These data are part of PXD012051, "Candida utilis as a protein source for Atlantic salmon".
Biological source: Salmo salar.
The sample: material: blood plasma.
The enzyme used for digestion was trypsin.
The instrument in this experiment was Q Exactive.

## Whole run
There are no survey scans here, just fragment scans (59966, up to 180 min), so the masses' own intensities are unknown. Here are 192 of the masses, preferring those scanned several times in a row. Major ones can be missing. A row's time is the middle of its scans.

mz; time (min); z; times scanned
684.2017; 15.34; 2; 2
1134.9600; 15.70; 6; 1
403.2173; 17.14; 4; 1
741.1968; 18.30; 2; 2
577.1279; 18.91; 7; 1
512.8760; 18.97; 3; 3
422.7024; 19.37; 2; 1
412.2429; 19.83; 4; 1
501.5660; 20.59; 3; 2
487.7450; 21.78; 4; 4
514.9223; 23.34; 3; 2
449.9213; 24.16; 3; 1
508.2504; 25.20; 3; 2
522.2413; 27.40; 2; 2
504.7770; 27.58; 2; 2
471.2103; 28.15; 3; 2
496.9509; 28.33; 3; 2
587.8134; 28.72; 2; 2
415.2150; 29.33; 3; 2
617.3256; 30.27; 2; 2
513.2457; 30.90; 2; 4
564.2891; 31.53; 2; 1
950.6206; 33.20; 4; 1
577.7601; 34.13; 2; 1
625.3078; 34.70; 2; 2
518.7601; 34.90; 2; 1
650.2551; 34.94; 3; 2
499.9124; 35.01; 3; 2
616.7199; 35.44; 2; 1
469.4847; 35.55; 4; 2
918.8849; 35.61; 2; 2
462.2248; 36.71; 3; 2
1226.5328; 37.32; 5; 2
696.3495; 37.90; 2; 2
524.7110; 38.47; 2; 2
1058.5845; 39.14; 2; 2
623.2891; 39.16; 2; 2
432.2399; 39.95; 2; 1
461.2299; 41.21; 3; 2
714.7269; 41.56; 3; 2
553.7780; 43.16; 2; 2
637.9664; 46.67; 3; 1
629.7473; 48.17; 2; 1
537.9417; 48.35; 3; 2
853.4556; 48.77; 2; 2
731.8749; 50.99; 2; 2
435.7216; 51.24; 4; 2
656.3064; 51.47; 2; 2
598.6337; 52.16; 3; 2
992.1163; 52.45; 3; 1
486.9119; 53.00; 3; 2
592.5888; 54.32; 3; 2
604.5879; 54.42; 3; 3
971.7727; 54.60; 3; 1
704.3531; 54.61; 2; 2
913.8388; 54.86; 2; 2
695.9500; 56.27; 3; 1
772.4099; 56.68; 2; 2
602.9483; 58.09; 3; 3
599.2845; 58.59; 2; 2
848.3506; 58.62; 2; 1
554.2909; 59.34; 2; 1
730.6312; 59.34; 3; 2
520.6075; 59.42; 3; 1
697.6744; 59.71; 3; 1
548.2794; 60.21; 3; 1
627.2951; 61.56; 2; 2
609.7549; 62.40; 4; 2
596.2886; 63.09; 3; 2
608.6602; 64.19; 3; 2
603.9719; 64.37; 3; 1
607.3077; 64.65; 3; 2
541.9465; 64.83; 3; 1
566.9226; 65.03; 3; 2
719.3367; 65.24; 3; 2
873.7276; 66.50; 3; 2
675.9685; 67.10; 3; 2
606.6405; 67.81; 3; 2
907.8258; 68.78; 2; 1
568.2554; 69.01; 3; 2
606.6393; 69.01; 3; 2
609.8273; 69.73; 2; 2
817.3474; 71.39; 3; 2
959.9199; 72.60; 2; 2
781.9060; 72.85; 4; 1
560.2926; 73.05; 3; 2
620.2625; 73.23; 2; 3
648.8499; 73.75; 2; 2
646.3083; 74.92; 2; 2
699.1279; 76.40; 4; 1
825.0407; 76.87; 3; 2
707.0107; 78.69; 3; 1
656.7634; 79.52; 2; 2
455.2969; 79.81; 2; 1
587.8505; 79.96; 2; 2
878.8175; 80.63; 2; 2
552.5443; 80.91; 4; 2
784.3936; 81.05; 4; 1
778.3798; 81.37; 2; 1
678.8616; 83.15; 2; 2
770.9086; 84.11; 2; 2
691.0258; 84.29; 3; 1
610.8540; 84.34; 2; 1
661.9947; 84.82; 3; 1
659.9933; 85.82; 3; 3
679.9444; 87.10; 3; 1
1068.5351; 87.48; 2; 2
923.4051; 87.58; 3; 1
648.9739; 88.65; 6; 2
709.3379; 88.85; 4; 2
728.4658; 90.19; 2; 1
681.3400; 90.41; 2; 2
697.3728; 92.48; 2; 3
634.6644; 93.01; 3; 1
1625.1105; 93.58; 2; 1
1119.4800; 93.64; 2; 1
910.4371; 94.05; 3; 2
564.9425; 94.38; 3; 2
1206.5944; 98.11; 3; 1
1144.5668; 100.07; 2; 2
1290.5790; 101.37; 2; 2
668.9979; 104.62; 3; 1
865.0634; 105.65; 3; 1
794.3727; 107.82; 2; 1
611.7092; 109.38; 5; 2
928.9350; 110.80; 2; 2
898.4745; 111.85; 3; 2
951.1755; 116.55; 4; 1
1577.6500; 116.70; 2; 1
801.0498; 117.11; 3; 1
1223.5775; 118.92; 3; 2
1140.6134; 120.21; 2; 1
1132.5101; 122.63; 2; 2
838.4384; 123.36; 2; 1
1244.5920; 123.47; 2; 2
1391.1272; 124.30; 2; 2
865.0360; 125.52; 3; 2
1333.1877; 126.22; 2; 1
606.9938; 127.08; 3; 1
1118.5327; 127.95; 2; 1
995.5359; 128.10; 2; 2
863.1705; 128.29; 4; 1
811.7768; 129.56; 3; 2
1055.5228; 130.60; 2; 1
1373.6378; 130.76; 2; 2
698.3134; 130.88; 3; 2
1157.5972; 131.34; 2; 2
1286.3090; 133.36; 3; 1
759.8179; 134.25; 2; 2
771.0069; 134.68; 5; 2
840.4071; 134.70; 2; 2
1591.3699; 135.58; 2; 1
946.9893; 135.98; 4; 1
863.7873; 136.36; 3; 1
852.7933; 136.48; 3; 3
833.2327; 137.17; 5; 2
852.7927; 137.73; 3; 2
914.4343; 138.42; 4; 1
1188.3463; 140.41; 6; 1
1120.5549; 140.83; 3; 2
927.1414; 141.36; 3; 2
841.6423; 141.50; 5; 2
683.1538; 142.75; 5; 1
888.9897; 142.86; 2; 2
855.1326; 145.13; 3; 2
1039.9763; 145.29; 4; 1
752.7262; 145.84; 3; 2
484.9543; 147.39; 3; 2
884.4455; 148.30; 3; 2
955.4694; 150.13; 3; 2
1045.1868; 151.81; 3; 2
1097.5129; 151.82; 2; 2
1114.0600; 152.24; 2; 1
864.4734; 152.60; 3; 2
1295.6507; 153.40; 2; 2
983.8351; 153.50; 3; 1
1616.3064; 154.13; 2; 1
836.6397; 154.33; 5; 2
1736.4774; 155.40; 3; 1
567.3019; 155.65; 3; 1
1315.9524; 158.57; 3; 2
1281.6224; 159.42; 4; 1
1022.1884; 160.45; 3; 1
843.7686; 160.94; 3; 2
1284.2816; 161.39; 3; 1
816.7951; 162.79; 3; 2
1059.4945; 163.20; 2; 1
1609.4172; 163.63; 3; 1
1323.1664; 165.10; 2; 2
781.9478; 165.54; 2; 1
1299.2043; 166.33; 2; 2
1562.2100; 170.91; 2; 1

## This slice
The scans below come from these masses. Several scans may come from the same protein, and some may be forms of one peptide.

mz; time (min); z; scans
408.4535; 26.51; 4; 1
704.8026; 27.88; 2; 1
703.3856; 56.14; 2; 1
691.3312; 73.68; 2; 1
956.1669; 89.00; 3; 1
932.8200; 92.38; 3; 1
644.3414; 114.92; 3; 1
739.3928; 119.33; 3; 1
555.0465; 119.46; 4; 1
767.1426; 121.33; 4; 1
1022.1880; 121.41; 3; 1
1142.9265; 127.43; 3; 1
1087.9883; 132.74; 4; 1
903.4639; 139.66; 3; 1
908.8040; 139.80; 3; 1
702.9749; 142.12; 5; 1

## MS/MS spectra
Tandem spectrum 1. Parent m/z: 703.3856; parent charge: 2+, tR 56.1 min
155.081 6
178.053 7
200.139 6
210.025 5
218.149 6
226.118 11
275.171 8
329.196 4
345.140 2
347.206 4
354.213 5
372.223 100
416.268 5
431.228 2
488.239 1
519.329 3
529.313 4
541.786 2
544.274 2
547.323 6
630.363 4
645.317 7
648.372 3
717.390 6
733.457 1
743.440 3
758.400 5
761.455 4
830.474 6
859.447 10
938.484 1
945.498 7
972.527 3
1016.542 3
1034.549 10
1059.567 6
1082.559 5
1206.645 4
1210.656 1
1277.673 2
Annotated peaks: 218.149: y2 +AK, 275.171: y3 +G, 372.223: y4 +P, 544.274: y6 +GD, 645.317: y7 +T, 758.400: y8 +I, 859.447: y9 +T, 972.527: y10 +L, 1059.567: y11 +S, 1206.645: y12 +F, 1277.673: y13 +A, 200.139: b2 +KA, 347.206: b3 +F, 547.323: b5 +SL, 648.372: b6 +T, 761.455: b7 +I, 1034.549: b10 +TGD, 354.213: y4-H2O, 329.196: b3-H2O, 529.313: b5-H2O, 630.363: b6-H2O, 743.440: b7-H2O, 1016.542: b10-H2O, 519.329: a5, 733.457: a7, 155.081: internal-PG, 226.118: internal-PGA
Best hit: KAFSLTITGDPGAK [99%]

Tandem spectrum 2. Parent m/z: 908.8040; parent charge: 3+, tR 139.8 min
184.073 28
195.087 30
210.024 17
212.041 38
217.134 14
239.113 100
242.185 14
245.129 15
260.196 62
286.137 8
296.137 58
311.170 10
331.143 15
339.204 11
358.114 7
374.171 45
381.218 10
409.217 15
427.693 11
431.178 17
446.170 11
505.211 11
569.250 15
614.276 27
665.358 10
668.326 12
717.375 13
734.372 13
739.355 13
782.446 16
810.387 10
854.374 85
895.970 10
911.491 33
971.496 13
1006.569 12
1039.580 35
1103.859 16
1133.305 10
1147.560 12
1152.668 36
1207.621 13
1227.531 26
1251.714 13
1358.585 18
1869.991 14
Annotated peaks: 260.196: y2 +LK, 782.446: y6, 239.113: b2 +TH, 296.137: b3 +G, 409.217: b4 +I, 569.250: b5 +C(+57.02), 668.326: b6 +V, 739.355: b7 +A, 854.374: b8 +D, 427.693: b8²⁺, 1227.531: b11 +PFE, 614.276: b11²⁺, 242.185: y2-H2O, 195.087: internal-HG, 217.134: internal-PF-CO, 245.129: internal-PF, 286.137: internal-VAD, 331.143: internal-GIC(+57.02), 374.171: internal-PFE, 446.170: internal-C(+57.02)VAD
Best hit: THGIC(+57.02)VADPFEM(+15.99)IVLKDFFIDLK [90%]

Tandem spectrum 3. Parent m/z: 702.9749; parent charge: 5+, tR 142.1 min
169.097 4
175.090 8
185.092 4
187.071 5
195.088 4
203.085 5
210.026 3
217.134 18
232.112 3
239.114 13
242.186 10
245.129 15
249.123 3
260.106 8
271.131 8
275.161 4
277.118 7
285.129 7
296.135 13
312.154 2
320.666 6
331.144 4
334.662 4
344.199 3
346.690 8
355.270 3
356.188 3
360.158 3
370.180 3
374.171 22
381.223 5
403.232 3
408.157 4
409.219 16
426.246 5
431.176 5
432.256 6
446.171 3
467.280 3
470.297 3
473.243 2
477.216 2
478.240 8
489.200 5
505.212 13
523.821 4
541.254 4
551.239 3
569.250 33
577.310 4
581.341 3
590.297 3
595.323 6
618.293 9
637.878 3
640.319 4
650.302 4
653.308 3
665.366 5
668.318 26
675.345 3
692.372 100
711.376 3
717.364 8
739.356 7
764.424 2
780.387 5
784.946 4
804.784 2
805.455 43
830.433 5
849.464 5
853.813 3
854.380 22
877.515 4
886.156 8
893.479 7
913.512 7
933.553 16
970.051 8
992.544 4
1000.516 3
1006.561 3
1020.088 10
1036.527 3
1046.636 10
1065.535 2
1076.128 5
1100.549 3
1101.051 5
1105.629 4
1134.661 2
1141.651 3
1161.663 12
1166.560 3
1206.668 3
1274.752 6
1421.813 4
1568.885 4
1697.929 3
Compared with scan 2, the neutral mass is about 786.45 Da heavier. Shared peaks include scan 2's b2, b3, b4, b5, b6, b7 and b8. Shifted by that mass: scan 2's y2 to 1046.636 (y9 here), y6 to 1568.885 (y13 here).
Annotated peaks: 432.256: y4, 595.323: y5 +Y, 692.372: y6 +P, 346.690: y6²⁺, 805.455: y7 +L, 403.232: y7²⁺, 933.553: y8 +K, 467.280: y8²⁺, 1046.636: y9 +L, 523.821: y9²⁺, 1161.663: y10 +D, 1274.752: y11 +I, 637.878: y11²⁺, 1421.813: y12 +F, 1568.885: y13 +F, 784.946: y13²⁺, 239.114: b2 +TH, 296.135: b3 +G, 409.219: b4 +I, 569.250: b5 +C(+57.02), 285.129: b5²⁺, 668.318: b6 +V, 334.662: b6²⁺, 739.356: b7 +A, 370.180: b7²⁺, 854.380: b8 +D, 577.310: y5-H2O, 675.345: y6-NH3, 551.239: b5-H2O, 650.302: b6-H2O, 381.223: a4, 541.254: a5, 640.319: a6, 187.071: internal-AD, 195.088: internal-HG, 217.134: internal-PF-CO, 232.112: internal-C(+57.02)V-CO, 242.186: internal-LK, 245.129: internal-PF, 249.123: internal-FE-CO, 260.106: internal-C(+57.02)V, 277.118: internal-FE, 331.144: internal-GIC(+57.02), 355.270: internal-LKL, 360.158: internal-DPF, 374.171: internal-PFE, 446.171: internal-C(+57.02)VAD, 470.297: internal-IDLK, 489.200: internal-DPFE
Best hit: THGIC(+57.02)VADPFEM(+15.99)IVLKDFFIDLKLPYSAVR [90%]

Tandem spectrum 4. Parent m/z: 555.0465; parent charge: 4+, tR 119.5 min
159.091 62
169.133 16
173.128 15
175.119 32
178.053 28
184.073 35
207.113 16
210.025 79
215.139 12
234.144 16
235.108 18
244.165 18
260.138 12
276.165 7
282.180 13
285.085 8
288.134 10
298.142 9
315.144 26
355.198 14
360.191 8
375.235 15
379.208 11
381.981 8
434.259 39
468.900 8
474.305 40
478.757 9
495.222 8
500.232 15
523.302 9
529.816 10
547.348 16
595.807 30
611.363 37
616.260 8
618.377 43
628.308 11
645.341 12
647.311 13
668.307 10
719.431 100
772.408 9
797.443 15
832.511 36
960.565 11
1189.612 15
Annotated peaks: 175.119: y1 +R, 276.165: y2 +T, 375.235: y3 +V, 474.305: y4 +V, 611.363: y5 +H, 797.443: y6 +W, 1189.612: y10, 647.311: b6, 282.180: internal-LPA, 159.091: immonium W
Best hit: SGQFNLPAIVSFGTWHVVTR with an M+1 precursor [90%]

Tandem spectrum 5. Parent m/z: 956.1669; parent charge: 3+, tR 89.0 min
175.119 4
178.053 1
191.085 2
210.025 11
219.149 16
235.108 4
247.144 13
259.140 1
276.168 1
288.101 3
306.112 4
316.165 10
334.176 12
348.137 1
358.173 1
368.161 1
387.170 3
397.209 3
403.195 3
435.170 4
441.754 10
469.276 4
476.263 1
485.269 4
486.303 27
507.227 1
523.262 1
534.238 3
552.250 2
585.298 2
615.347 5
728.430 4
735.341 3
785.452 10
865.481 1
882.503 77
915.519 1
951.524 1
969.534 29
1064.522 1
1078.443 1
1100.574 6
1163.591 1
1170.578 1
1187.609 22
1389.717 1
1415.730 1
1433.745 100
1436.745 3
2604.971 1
Annotated peaks: 175.119: y1 +R, 276.168: y2 +T, 486.303: y4 +PL, 615.347: y5 +E, 728.430: y6 +L, 785.452: y7 +G, 882.503: y8 +P, 441.754: y8²⁺, 259.140: y2-NH3, 469.276: y4-NH3, 865.481: y8-NH3, 316.165: internal-VFS-H2O, 334.176: internal-VFS, 387.170: internal-MTPG, 397.209: internal-PGLE
Best hit: TIYTPASTVYYRVFSMTPGLEPLTR with an M+3 precursor [90%]

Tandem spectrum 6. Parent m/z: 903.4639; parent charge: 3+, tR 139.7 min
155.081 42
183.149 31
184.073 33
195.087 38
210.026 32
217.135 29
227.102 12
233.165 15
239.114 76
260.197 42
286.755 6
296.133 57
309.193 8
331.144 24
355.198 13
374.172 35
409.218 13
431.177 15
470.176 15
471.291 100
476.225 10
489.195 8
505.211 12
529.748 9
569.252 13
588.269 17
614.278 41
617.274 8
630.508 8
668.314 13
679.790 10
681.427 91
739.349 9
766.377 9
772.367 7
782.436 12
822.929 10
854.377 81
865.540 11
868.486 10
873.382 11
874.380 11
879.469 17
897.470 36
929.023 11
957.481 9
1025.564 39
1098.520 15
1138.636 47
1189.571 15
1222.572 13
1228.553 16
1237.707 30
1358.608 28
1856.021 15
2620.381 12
Relative to scan 2, this peptide measures about 16.02 Da lighter. Recurring here: that scan's b4, b5, b6, b7, b8, b11²⁺, y2 and y6.
Annotated peaks: 260.197: y2 +LK, 782.436: y6, 897.470: y7 +D, 1025.564: y8 +K, 1138.636: y9 +L, 1237.707: y10 +V, 879.469: y14²⁺, 239.114: b2 +TH, 296.133: b3 +G, 409.218: b4 +I, 569.252: b5 +C(+57.02), 668.314: b6 +V, 739.349: b7 +A, 854.377: b8 +D, 476.225: b9²⁺ +P, 1098.520: b10 +F, 614.278: b11²⁺ +E, 1358.608: b12 +M, 679.790: b12²⁺, 309.193: y5-H2O²⁺, 195.087: internal-HG, 331.144: internal-GIC(+57.02), 374.172: internal-PFE, 489.195: internal-DPFE, 505.211: internal-PFEM
Best hit: THGIC(+57.02)VADPFEMIVLKDFFIDLK [99%]

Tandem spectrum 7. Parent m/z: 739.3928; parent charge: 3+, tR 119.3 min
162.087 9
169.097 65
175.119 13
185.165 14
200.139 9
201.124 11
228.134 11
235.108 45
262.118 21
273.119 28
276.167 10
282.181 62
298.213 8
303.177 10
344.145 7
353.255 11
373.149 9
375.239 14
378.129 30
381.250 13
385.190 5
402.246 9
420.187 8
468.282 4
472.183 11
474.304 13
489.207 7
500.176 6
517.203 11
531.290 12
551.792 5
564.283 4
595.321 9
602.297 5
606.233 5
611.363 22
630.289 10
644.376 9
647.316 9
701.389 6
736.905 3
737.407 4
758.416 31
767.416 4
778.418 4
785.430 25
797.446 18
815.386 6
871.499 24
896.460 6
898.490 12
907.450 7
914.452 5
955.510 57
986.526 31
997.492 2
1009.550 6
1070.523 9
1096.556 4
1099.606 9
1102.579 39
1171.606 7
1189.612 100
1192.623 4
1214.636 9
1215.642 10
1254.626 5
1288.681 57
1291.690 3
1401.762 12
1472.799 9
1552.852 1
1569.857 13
Annotated peaks: 175.119: y1 +R, 276.167: y2 +T, 375.239: y3 +V, 474.304: y4 +V, 611.363: y5 +H, 797.446: y6 +W, 898.490: y7 +T, 955.510: y8 +G, 1102.579: y9 +F, 551.792: y9²⁺, 1189.612: y10 +S, 1288.681: y11 +V, 1401.762: y12 +I, 701.389: y12²⁺, 1472.799: y13 +A, 736.905: y13²⁺, 1569.857: y14 +P, 785.430: y14²⁺, 273.119: b3 +SGQ, 420.187: b4 +F, 647.316: b6 +NL, 1171.606: y10-H2O, 517.203: b5-NH3, 630.289: b6-NH3, 1009.550: b10-H2O, 169.097: internal-PA, 200.139: internal-NL-CO, 201.124: internal-VT, 228.134: internal-NL, 235.108: internal-SF, 262.118: internal-FN, 282.181: internal-LPA, 381.250: internal-PAIV, 468.282: internal-PAIVS, 737.407: y13²⁺+i
Best hit: SGQFNLPAIVSFGTWHVVTR [99%]

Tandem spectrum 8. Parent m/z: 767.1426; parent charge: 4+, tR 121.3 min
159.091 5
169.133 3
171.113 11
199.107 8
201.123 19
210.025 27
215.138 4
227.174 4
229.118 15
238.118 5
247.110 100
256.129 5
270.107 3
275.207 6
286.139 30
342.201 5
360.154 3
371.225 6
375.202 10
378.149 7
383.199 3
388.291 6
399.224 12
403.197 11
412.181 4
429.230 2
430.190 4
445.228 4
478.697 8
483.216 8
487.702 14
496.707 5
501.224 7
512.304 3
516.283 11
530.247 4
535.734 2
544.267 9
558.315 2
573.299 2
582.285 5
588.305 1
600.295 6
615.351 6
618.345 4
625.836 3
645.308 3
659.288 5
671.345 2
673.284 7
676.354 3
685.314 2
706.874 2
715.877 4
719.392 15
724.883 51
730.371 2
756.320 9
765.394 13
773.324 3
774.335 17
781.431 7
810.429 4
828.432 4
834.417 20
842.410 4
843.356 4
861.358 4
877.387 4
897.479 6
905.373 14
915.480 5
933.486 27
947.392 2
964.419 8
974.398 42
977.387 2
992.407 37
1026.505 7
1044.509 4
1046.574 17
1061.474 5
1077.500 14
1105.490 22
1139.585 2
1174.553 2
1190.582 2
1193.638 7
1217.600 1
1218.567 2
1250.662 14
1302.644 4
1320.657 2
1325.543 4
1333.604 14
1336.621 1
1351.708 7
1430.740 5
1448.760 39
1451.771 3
Annotated peaks: 275.207: y2 +KK, 388.291: y3 +L, 618.345: y5 +DD, 719.392: y6 +T, 834.417: y7 +D, 933.486: y8 +V, 1046.574: y9 +I, 1193.638: y10 +F, 1250.662: y11 +G, 625.836: y11²⁺, 1351.708: y12 +T, 676.354: y12²⁺, 1448.760: y13 +P, 724.883: y13²⁺, 781.431: y14²⁺ +L, 673.284: b6, 774.335: b7 +T, 905.373: b8 +M, 992.407: b9 +S, 496.707: b9²⁺, 1105.490: b10 +I, 1218.567: b11 +L, 1333.604: b12 +D, 915.480: y8-H2O, 1430.740: y13-H2O, 715.877: y13-H2O²⁺, 756.320: b7-H2O, 974.398: b9-H2O, 487.702: b9-H2O²⁺, 877.387: a8, 964.419: a9, 1077.500: a10, 1190.582: a11, 171.113: internal-IG, 199.107: internal-PT, 201.123: internal-SI, 227.174: internal-IL, 229.118: internal-LD, 238.118: internal-PTG-H2O, 256.129: internal-PTG, 286.139: internal-DIG, 342.201: internal-ILD, 399.224: internal-LDIG, 403.197: internal-PTGF, 429.230: internal-SILD, 516.283: internal-PTGFI, 615.351: internal-PTGFIV
Best hit: NSERDATMSILDIGLPTGFIVDTDDLKK with an M+1 precursor [99%]

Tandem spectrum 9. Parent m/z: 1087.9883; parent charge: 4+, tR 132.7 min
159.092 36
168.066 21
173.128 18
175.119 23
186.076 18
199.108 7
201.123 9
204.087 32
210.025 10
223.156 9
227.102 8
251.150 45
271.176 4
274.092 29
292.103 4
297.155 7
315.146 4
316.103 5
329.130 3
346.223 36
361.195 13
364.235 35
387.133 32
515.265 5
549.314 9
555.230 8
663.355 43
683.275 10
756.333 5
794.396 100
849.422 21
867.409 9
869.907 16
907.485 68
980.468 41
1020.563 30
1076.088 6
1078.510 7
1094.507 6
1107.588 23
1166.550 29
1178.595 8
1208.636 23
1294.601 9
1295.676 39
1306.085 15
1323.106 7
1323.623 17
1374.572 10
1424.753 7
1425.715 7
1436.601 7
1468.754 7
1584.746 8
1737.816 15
Annotated peaks: 175.119: y1 +R, 549.314: y4 +NFL, 794.396: y6 +MN, 907.485: y7 +I, 1020.563: y8 +L, 1107.588: y9 +S, 1208.636: y10 +T, 1295.676: y11 +S, 1584.746: y13 +C(+57.02)E, 1306.085: y22²⁺, 251.150: b2 +HL, 364.235: b3 +I, 663.355: b6 +PDS, 849.422: b7 +W, 980.468: b8 +M, 1166.550: b9 +W, 1294.601: b10 +Q, 1737.816: b14, 271.176: y2-NH3, 346.223: b3-H2O, 223.156: a2, 173.128: internal-SL-CO, 199.108: internal-PE-CO, 201.123: internal-SL, 227.102: internal-PE, 297.155: internal-PAQ, 315.146: internal-WQ, 329.130: internal-C(+57.02)PA, 387.133: internal-PEC(+57.02), 159.092: immonium W
Best hit: HLIPDSWMWQDTNLPEC(+57.02)PAQDNN(+0.98)C(+57.02)ESTSLIMNNFLR with an M+1 precursor [25%] / HLIPDSWMWQDTNLPEC(+57.02)PAQDNNC(+57.02)ESTSLIMNNFLR with an M+2 precursor [25%] / HLIPDSWMWQDTNLPEC(+57.02)PAQDN(+0.98)NC(+57.02)ESTSLIMNNFLR with an M+1 precursor [20%] / HLIPDSWMWQDTN(+0.98)LPEC(+57.02)PAQDNNC(+57.02)ESTSLIMNNFLR with an M+1 precursor [5%]
The extra dalton could be deamidation or an isotope peak.

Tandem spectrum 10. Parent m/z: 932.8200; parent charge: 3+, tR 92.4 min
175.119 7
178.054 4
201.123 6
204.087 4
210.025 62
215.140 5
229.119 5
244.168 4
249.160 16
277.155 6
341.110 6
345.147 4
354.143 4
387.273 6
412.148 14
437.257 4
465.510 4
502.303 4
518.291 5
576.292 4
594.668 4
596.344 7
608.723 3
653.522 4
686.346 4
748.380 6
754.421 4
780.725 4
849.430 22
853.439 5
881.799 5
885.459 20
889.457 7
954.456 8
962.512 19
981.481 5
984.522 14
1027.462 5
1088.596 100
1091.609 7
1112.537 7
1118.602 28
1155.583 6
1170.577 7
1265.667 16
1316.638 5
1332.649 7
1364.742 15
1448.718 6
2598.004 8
Annotated peaks: 518.291: y4, 748.380: y6 +TE, 849.430: y7 +T, 962.512: y8 +I, 1118.602: y10 +GV, 1265.667: y11 +F, 1364.742: y12 +V, 277.155: b2 +YL, 853.439: b7, 1332.649: b12, 576.292: b11-H2O²⁺, 249.160: a2
Best hit: YLYGKEVTGTGYVVFGVITTENEKK with an M+1 precursor [90%]

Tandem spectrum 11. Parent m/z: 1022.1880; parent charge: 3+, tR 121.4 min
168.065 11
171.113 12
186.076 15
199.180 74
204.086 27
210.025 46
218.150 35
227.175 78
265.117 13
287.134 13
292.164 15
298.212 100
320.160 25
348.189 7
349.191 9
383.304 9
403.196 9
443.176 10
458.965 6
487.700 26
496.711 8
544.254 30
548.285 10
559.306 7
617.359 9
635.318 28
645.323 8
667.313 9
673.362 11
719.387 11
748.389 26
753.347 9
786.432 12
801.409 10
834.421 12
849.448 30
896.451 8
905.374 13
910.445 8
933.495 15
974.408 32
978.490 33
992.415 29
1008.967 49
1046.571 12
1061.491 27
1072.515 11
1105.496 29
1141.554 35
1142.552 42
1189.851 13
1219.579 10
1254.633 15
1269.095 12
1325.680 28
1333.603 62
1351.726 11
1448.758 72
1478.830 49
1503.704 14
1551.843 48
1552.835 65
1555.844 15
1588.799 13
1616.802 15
Annotated peaks: 719.387: y6, 834.421: y7 +D, 933.495: y8 +V, 1046.571: y9 +I, 1351.726: y12 +TGF, 1448.758: y13 +P, 905.374: b8, 992.415: b9 +S, 496.711: b9²⁺, 1105.496: b10 +I, 1333.603: b12 +LD, 667.313: b12²⁺, 1503.704: b14 +IG, 1616.802: b15 +L, 974.408: b9-H2O, 487.700: b9-H2O²⁺, 544.254: b10-H2O²⁺, 1588.799: a15, 403.196: internal-PTGF
Best hit: NSERDATMSILDIGLPTGFIVDTDDLKK [90%]

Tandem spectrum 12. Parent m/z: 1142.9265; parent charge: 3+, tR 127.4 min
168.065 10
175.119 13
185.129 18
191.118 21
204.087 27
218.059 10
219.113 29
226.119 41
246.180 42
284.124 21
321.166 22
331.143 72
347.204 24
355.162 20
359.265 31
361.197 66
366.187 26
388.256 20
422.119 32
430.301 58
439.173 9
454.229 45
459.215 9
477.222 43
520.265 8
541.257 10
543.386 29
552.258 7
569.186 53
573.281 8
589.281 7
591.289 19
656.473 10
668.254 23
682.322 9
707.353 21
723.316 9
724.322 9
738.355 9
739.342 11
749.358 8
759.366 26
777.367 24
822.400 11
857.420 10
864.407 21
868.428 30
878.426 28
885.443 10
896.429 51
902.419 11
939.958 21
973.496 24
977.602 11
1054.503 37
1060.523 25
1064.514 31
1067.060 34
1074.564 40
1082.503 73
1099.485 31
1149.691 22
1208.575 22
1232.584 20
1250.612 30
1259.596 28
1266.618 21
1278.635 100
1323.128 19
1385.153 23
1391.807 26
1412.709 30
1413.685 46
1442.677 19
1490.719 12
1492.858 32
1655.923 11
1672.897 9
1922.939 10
Annotated peaks: 246.180: y2 +VK, 359.265: y3 +L, 430.301: y4 +A, 543.386: y5 +L, 656.473: y6 +L, 977.602: y9 +SYA, 1149.691: y11 +AT, 1391.807: y13 +LE, 1492.858: y14 +T, 1655.923: y15 +Y, 219.113: b2 +FA, 759.366: b7, 896.429: b8 +H, 1082.503: b9 +W, 1278.635: b11 +PV, 1385.153: b25²⁺, 1259.596: b23-NH3²⁺, 191.118: a2, 868.428: a8, 1054.503: a9, 226.119: internal-PAG, 439.173: internal-DHW, 454.229: internal-PQLD, 520.265: internal-HWPV, 552.258: internal-LDHW, 591.289: internal-PQLDH, 777.367: internal-PQLDHW
Best hit: FASPQLDHWPVPAGHQ(+0.98)YTLEATSYALLALVK with an M+2 precursor [65%] / FASPQLDHWPVPAGHQYTLEATSYALLALVK with an M+3 precursor [25%]
The extra dalton could be deamidation or an isotope peak.

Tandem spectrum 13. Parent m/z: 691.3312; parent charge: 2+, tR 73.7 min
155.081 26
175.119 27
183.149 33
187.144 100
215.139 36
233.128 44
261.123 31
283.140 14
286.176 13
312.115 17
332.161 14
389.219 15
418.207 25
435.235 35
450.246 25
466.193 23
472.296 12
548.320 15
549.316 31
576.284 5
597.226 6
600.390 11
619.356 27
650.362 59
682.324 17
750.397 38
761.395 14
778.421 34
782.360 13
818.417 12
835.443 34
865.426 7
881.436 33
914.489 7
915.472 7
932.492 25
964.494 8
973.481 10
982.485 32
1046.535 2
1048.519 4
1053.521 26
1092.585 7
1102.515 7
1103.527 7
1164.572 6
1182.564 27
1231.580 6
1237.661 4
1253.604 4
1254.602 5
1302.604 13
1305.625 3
Annotated peaks: 175.119: y1 +R, 435.235: y3 +PY, 548.320: y4 +L, 619.356: y5 +A, 750.397: y6 +M, 881.436: y7 +M, 982.485: y8 +T, 1053.521: y9 +A, 1182.564: y10 +E, 1253.604: y11 +A, 418.207: y3-NH3, 682.324: prec-H2O²⁺, 1254.602: y11+i
Best hit: QAEATMMALPYR [99%]

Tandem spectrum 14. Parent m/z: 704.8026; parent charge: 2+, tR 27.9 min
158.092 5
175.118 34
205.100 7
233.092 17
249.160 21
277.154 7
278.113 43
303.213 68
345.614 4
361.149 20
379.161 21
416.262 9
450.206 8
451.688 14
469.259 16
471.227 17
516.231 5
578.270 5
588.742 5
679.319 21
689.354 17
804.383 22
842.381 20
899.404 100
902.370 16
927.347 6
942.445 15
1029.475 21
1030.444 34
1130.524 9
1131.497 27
Annotated peaks: 175.118: y1 +R, 303.213: y2 +K, 578.270: y4 +C(+57.02)D, 679.319: y5 +T, 842.381: y6 +Y, 899.404: y7 +G, 450.206: y7²⁺, 1030.444: y8 +M, 1131.497: y9 +T, 278.113: b2 +YN, 379.161: b3 +T, 158.092: y1-NH3, 361.149: b3-H2O
Best hit: YNTMGYTC(+57.02)DKR [99%]

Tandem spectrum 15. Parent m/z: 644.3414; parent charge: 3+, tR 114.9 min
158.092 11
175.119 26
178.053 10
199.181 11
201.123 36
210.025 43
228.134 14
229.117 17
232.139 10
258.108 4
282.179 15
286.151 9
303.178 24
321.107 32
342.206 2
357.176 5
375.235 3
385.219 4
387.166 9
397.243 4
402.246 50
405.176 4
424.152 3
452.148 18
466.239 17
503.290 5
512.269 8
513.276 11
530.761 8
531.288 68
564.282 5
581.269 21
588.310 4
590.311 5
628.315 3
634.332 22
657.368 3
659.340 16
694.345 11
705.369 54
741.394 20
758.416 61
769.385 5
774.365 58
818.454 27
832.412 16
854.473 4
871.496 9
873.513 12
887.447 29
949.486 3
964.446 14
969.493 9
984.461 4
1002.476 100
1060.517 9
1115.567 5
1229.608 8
Annotated peaks: 175.119: y1 +R, 232.139: y2 +G, 303.178: y3 +A, 402.246: y4 +V, 531.288: y5 +E, 758.416: y7 +NL, 871.496: y8 +I, 705.369: y12²⁺, 229.117: b2 +DL, 158.092: y1-NH3, 286.151: y3-NH3, 385.219: y4-NH3, 513.276: y5-H2O, 741.394: y7-NH3, 854.473: y8-NH3, 201.123: a2, 228.134: internal-IN, 357.176: internal-NLE
Best hit: DLKYFDLYINLEVAGR with an M+2 precursor [99%]

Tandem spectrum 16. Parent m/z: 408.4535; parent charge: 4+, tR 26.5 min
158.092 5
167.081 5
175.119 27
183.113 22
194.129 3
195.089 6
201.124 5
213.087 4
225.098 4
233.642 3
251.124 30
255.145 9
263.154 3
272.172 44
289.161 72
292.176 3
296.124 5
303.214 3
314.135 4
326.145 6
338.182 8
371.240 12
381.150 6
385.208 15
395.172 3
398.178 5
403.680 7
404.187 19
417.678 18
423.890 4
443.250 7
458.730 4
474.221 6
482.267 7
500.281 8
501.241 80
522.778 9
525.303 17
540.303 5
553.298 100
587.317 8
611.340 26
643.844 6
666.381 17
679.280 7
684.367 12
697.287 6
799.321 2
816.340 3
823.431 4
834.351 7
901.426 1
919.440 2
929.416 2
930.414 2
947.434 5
Annotated peaks: 175.119: y1 +R, 272.172: y2 +P, 371.240: y3 +V, 500.281: y4 +E, 587.317: y5 +S, 684.367: y6 +P, 195.089: b2 +HG, 381.150: b4 +GE, 697.287: b7 +QTS, 834.351: b8 +H, 417.678: b8²⁺, 947.434: b9 +I, 474.221: b9²⁺, 158.092: y1-NH3, 255.145: y2-NH3, 482.267: y4-H2O, 679.280: b7-H2O, 816.340: b8-H2O, 929.416: b9-H2O, 930.414: b9-NH3, 919.440: a9, 296.124: internal-PSE-H2O, 314.135: internal-PSE, 326.145: internal-TSH, 338.182: internal-SHI
Best hit: HGGEQTSHIPSEVPR [99%]

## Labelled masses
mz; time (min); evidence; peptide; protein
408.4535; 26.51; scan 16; HGGEQTSHIPSEVPR; a variant or close relative of Complement C3 (A0A1S3QRL5)
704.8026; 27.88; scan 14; YNTMGYTC(+57.02)DKR; a variant or close relative of Complement C3 (A0A1S3QRL5)
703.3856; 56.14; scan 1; KAFSLTITGDPGAK; a variant or close relative of Complement C3 (A0A1S3QRL5)
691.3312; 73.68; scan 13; QAEATMMALPYR; a variant or close relative of Complement C3 (A0A1S3QRL5)
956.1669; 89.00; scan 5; TIYTPASTVYYRVFSMTPGLEPLTR with an M+3 precursor; a variant or close relative of Complement C3 (A0A1S3QRL5)
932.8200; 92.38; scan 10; YLYGKEVTGTGYVVFGVITTENEKK with an M+1 precursor; a variant or close relative of Complement C3 (A0A1S3QRL5)
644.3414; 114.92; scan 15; DLKYFDLYINLEVAGR with an M+2 precursor; a variant or close relative of Complement C3 (A0A1S3QRL5)
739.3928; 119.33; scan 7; SGQFNLPAIVSFGTWHVVTR; a variant or close relative of Complement C3 (A0A1S3QRL5)
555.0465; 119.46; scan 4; SGQFNLPAIVSFGTWHVVTR with an M+1 precursor; a variant or close relative of Complement C3 (A0A1S3QRL5)
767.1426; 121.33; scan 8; NSERDATMSILDIGLPTGFIVDTDDLKK with an M+1 precursor; a variant or close relative of Complement C3 (A0A1S3QRL5)
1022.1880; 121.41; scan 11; NSERDATMSILDIGLPTGFIVDTDDLKK; a variant or close relative of Complement C3 (A0A1S3QRL5)
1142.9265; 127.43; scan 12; FASPQLDHWPVPAGHQ(+0.98)YTLEATSYALLALVK with an M+2 precursor (uncertain); a variant or close relative of Complement C3 (A0A1S3QRL5)
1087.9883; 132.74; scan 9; HLIPDSWMWQDTNLPEC(+57.02)PAQDNN(+0.98)C(+57.02)ESTSLIMNNFLR with an M+1 precursor (only a guess); a variant or close relative of Complement C3 (A0A1S3QRL5), if the peptide is right
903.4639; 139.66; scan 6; THGIC(+57.02)VADPFEMIVLKDFFIDLK; a variant or close relative of Complement C3 (A0A1S3QRL5)
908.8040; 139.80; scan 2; THGIC(+57.02)VADPFEM(+15.99)IVLKDFFIDLK; a variant or close relative of Complement C3 (A0A1S3QRL5)
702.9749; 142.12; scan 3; THGIC(+57.02)VADPFEM(+15.99)IVLKDFFIDLKLPYSAVR; a variant or close relative of Complement C3 (A0A1S3QRL5)

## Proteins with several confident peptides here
- Scans 1, 2, 3, 4, 5, 6, 7, 8, 10, 11, 12, 13, 14, 15 and 16: 12 peptides of Complement C3 (LOC106595495, A0A1S3QRL5) or of its close relatives. Scan 9 may belong here too.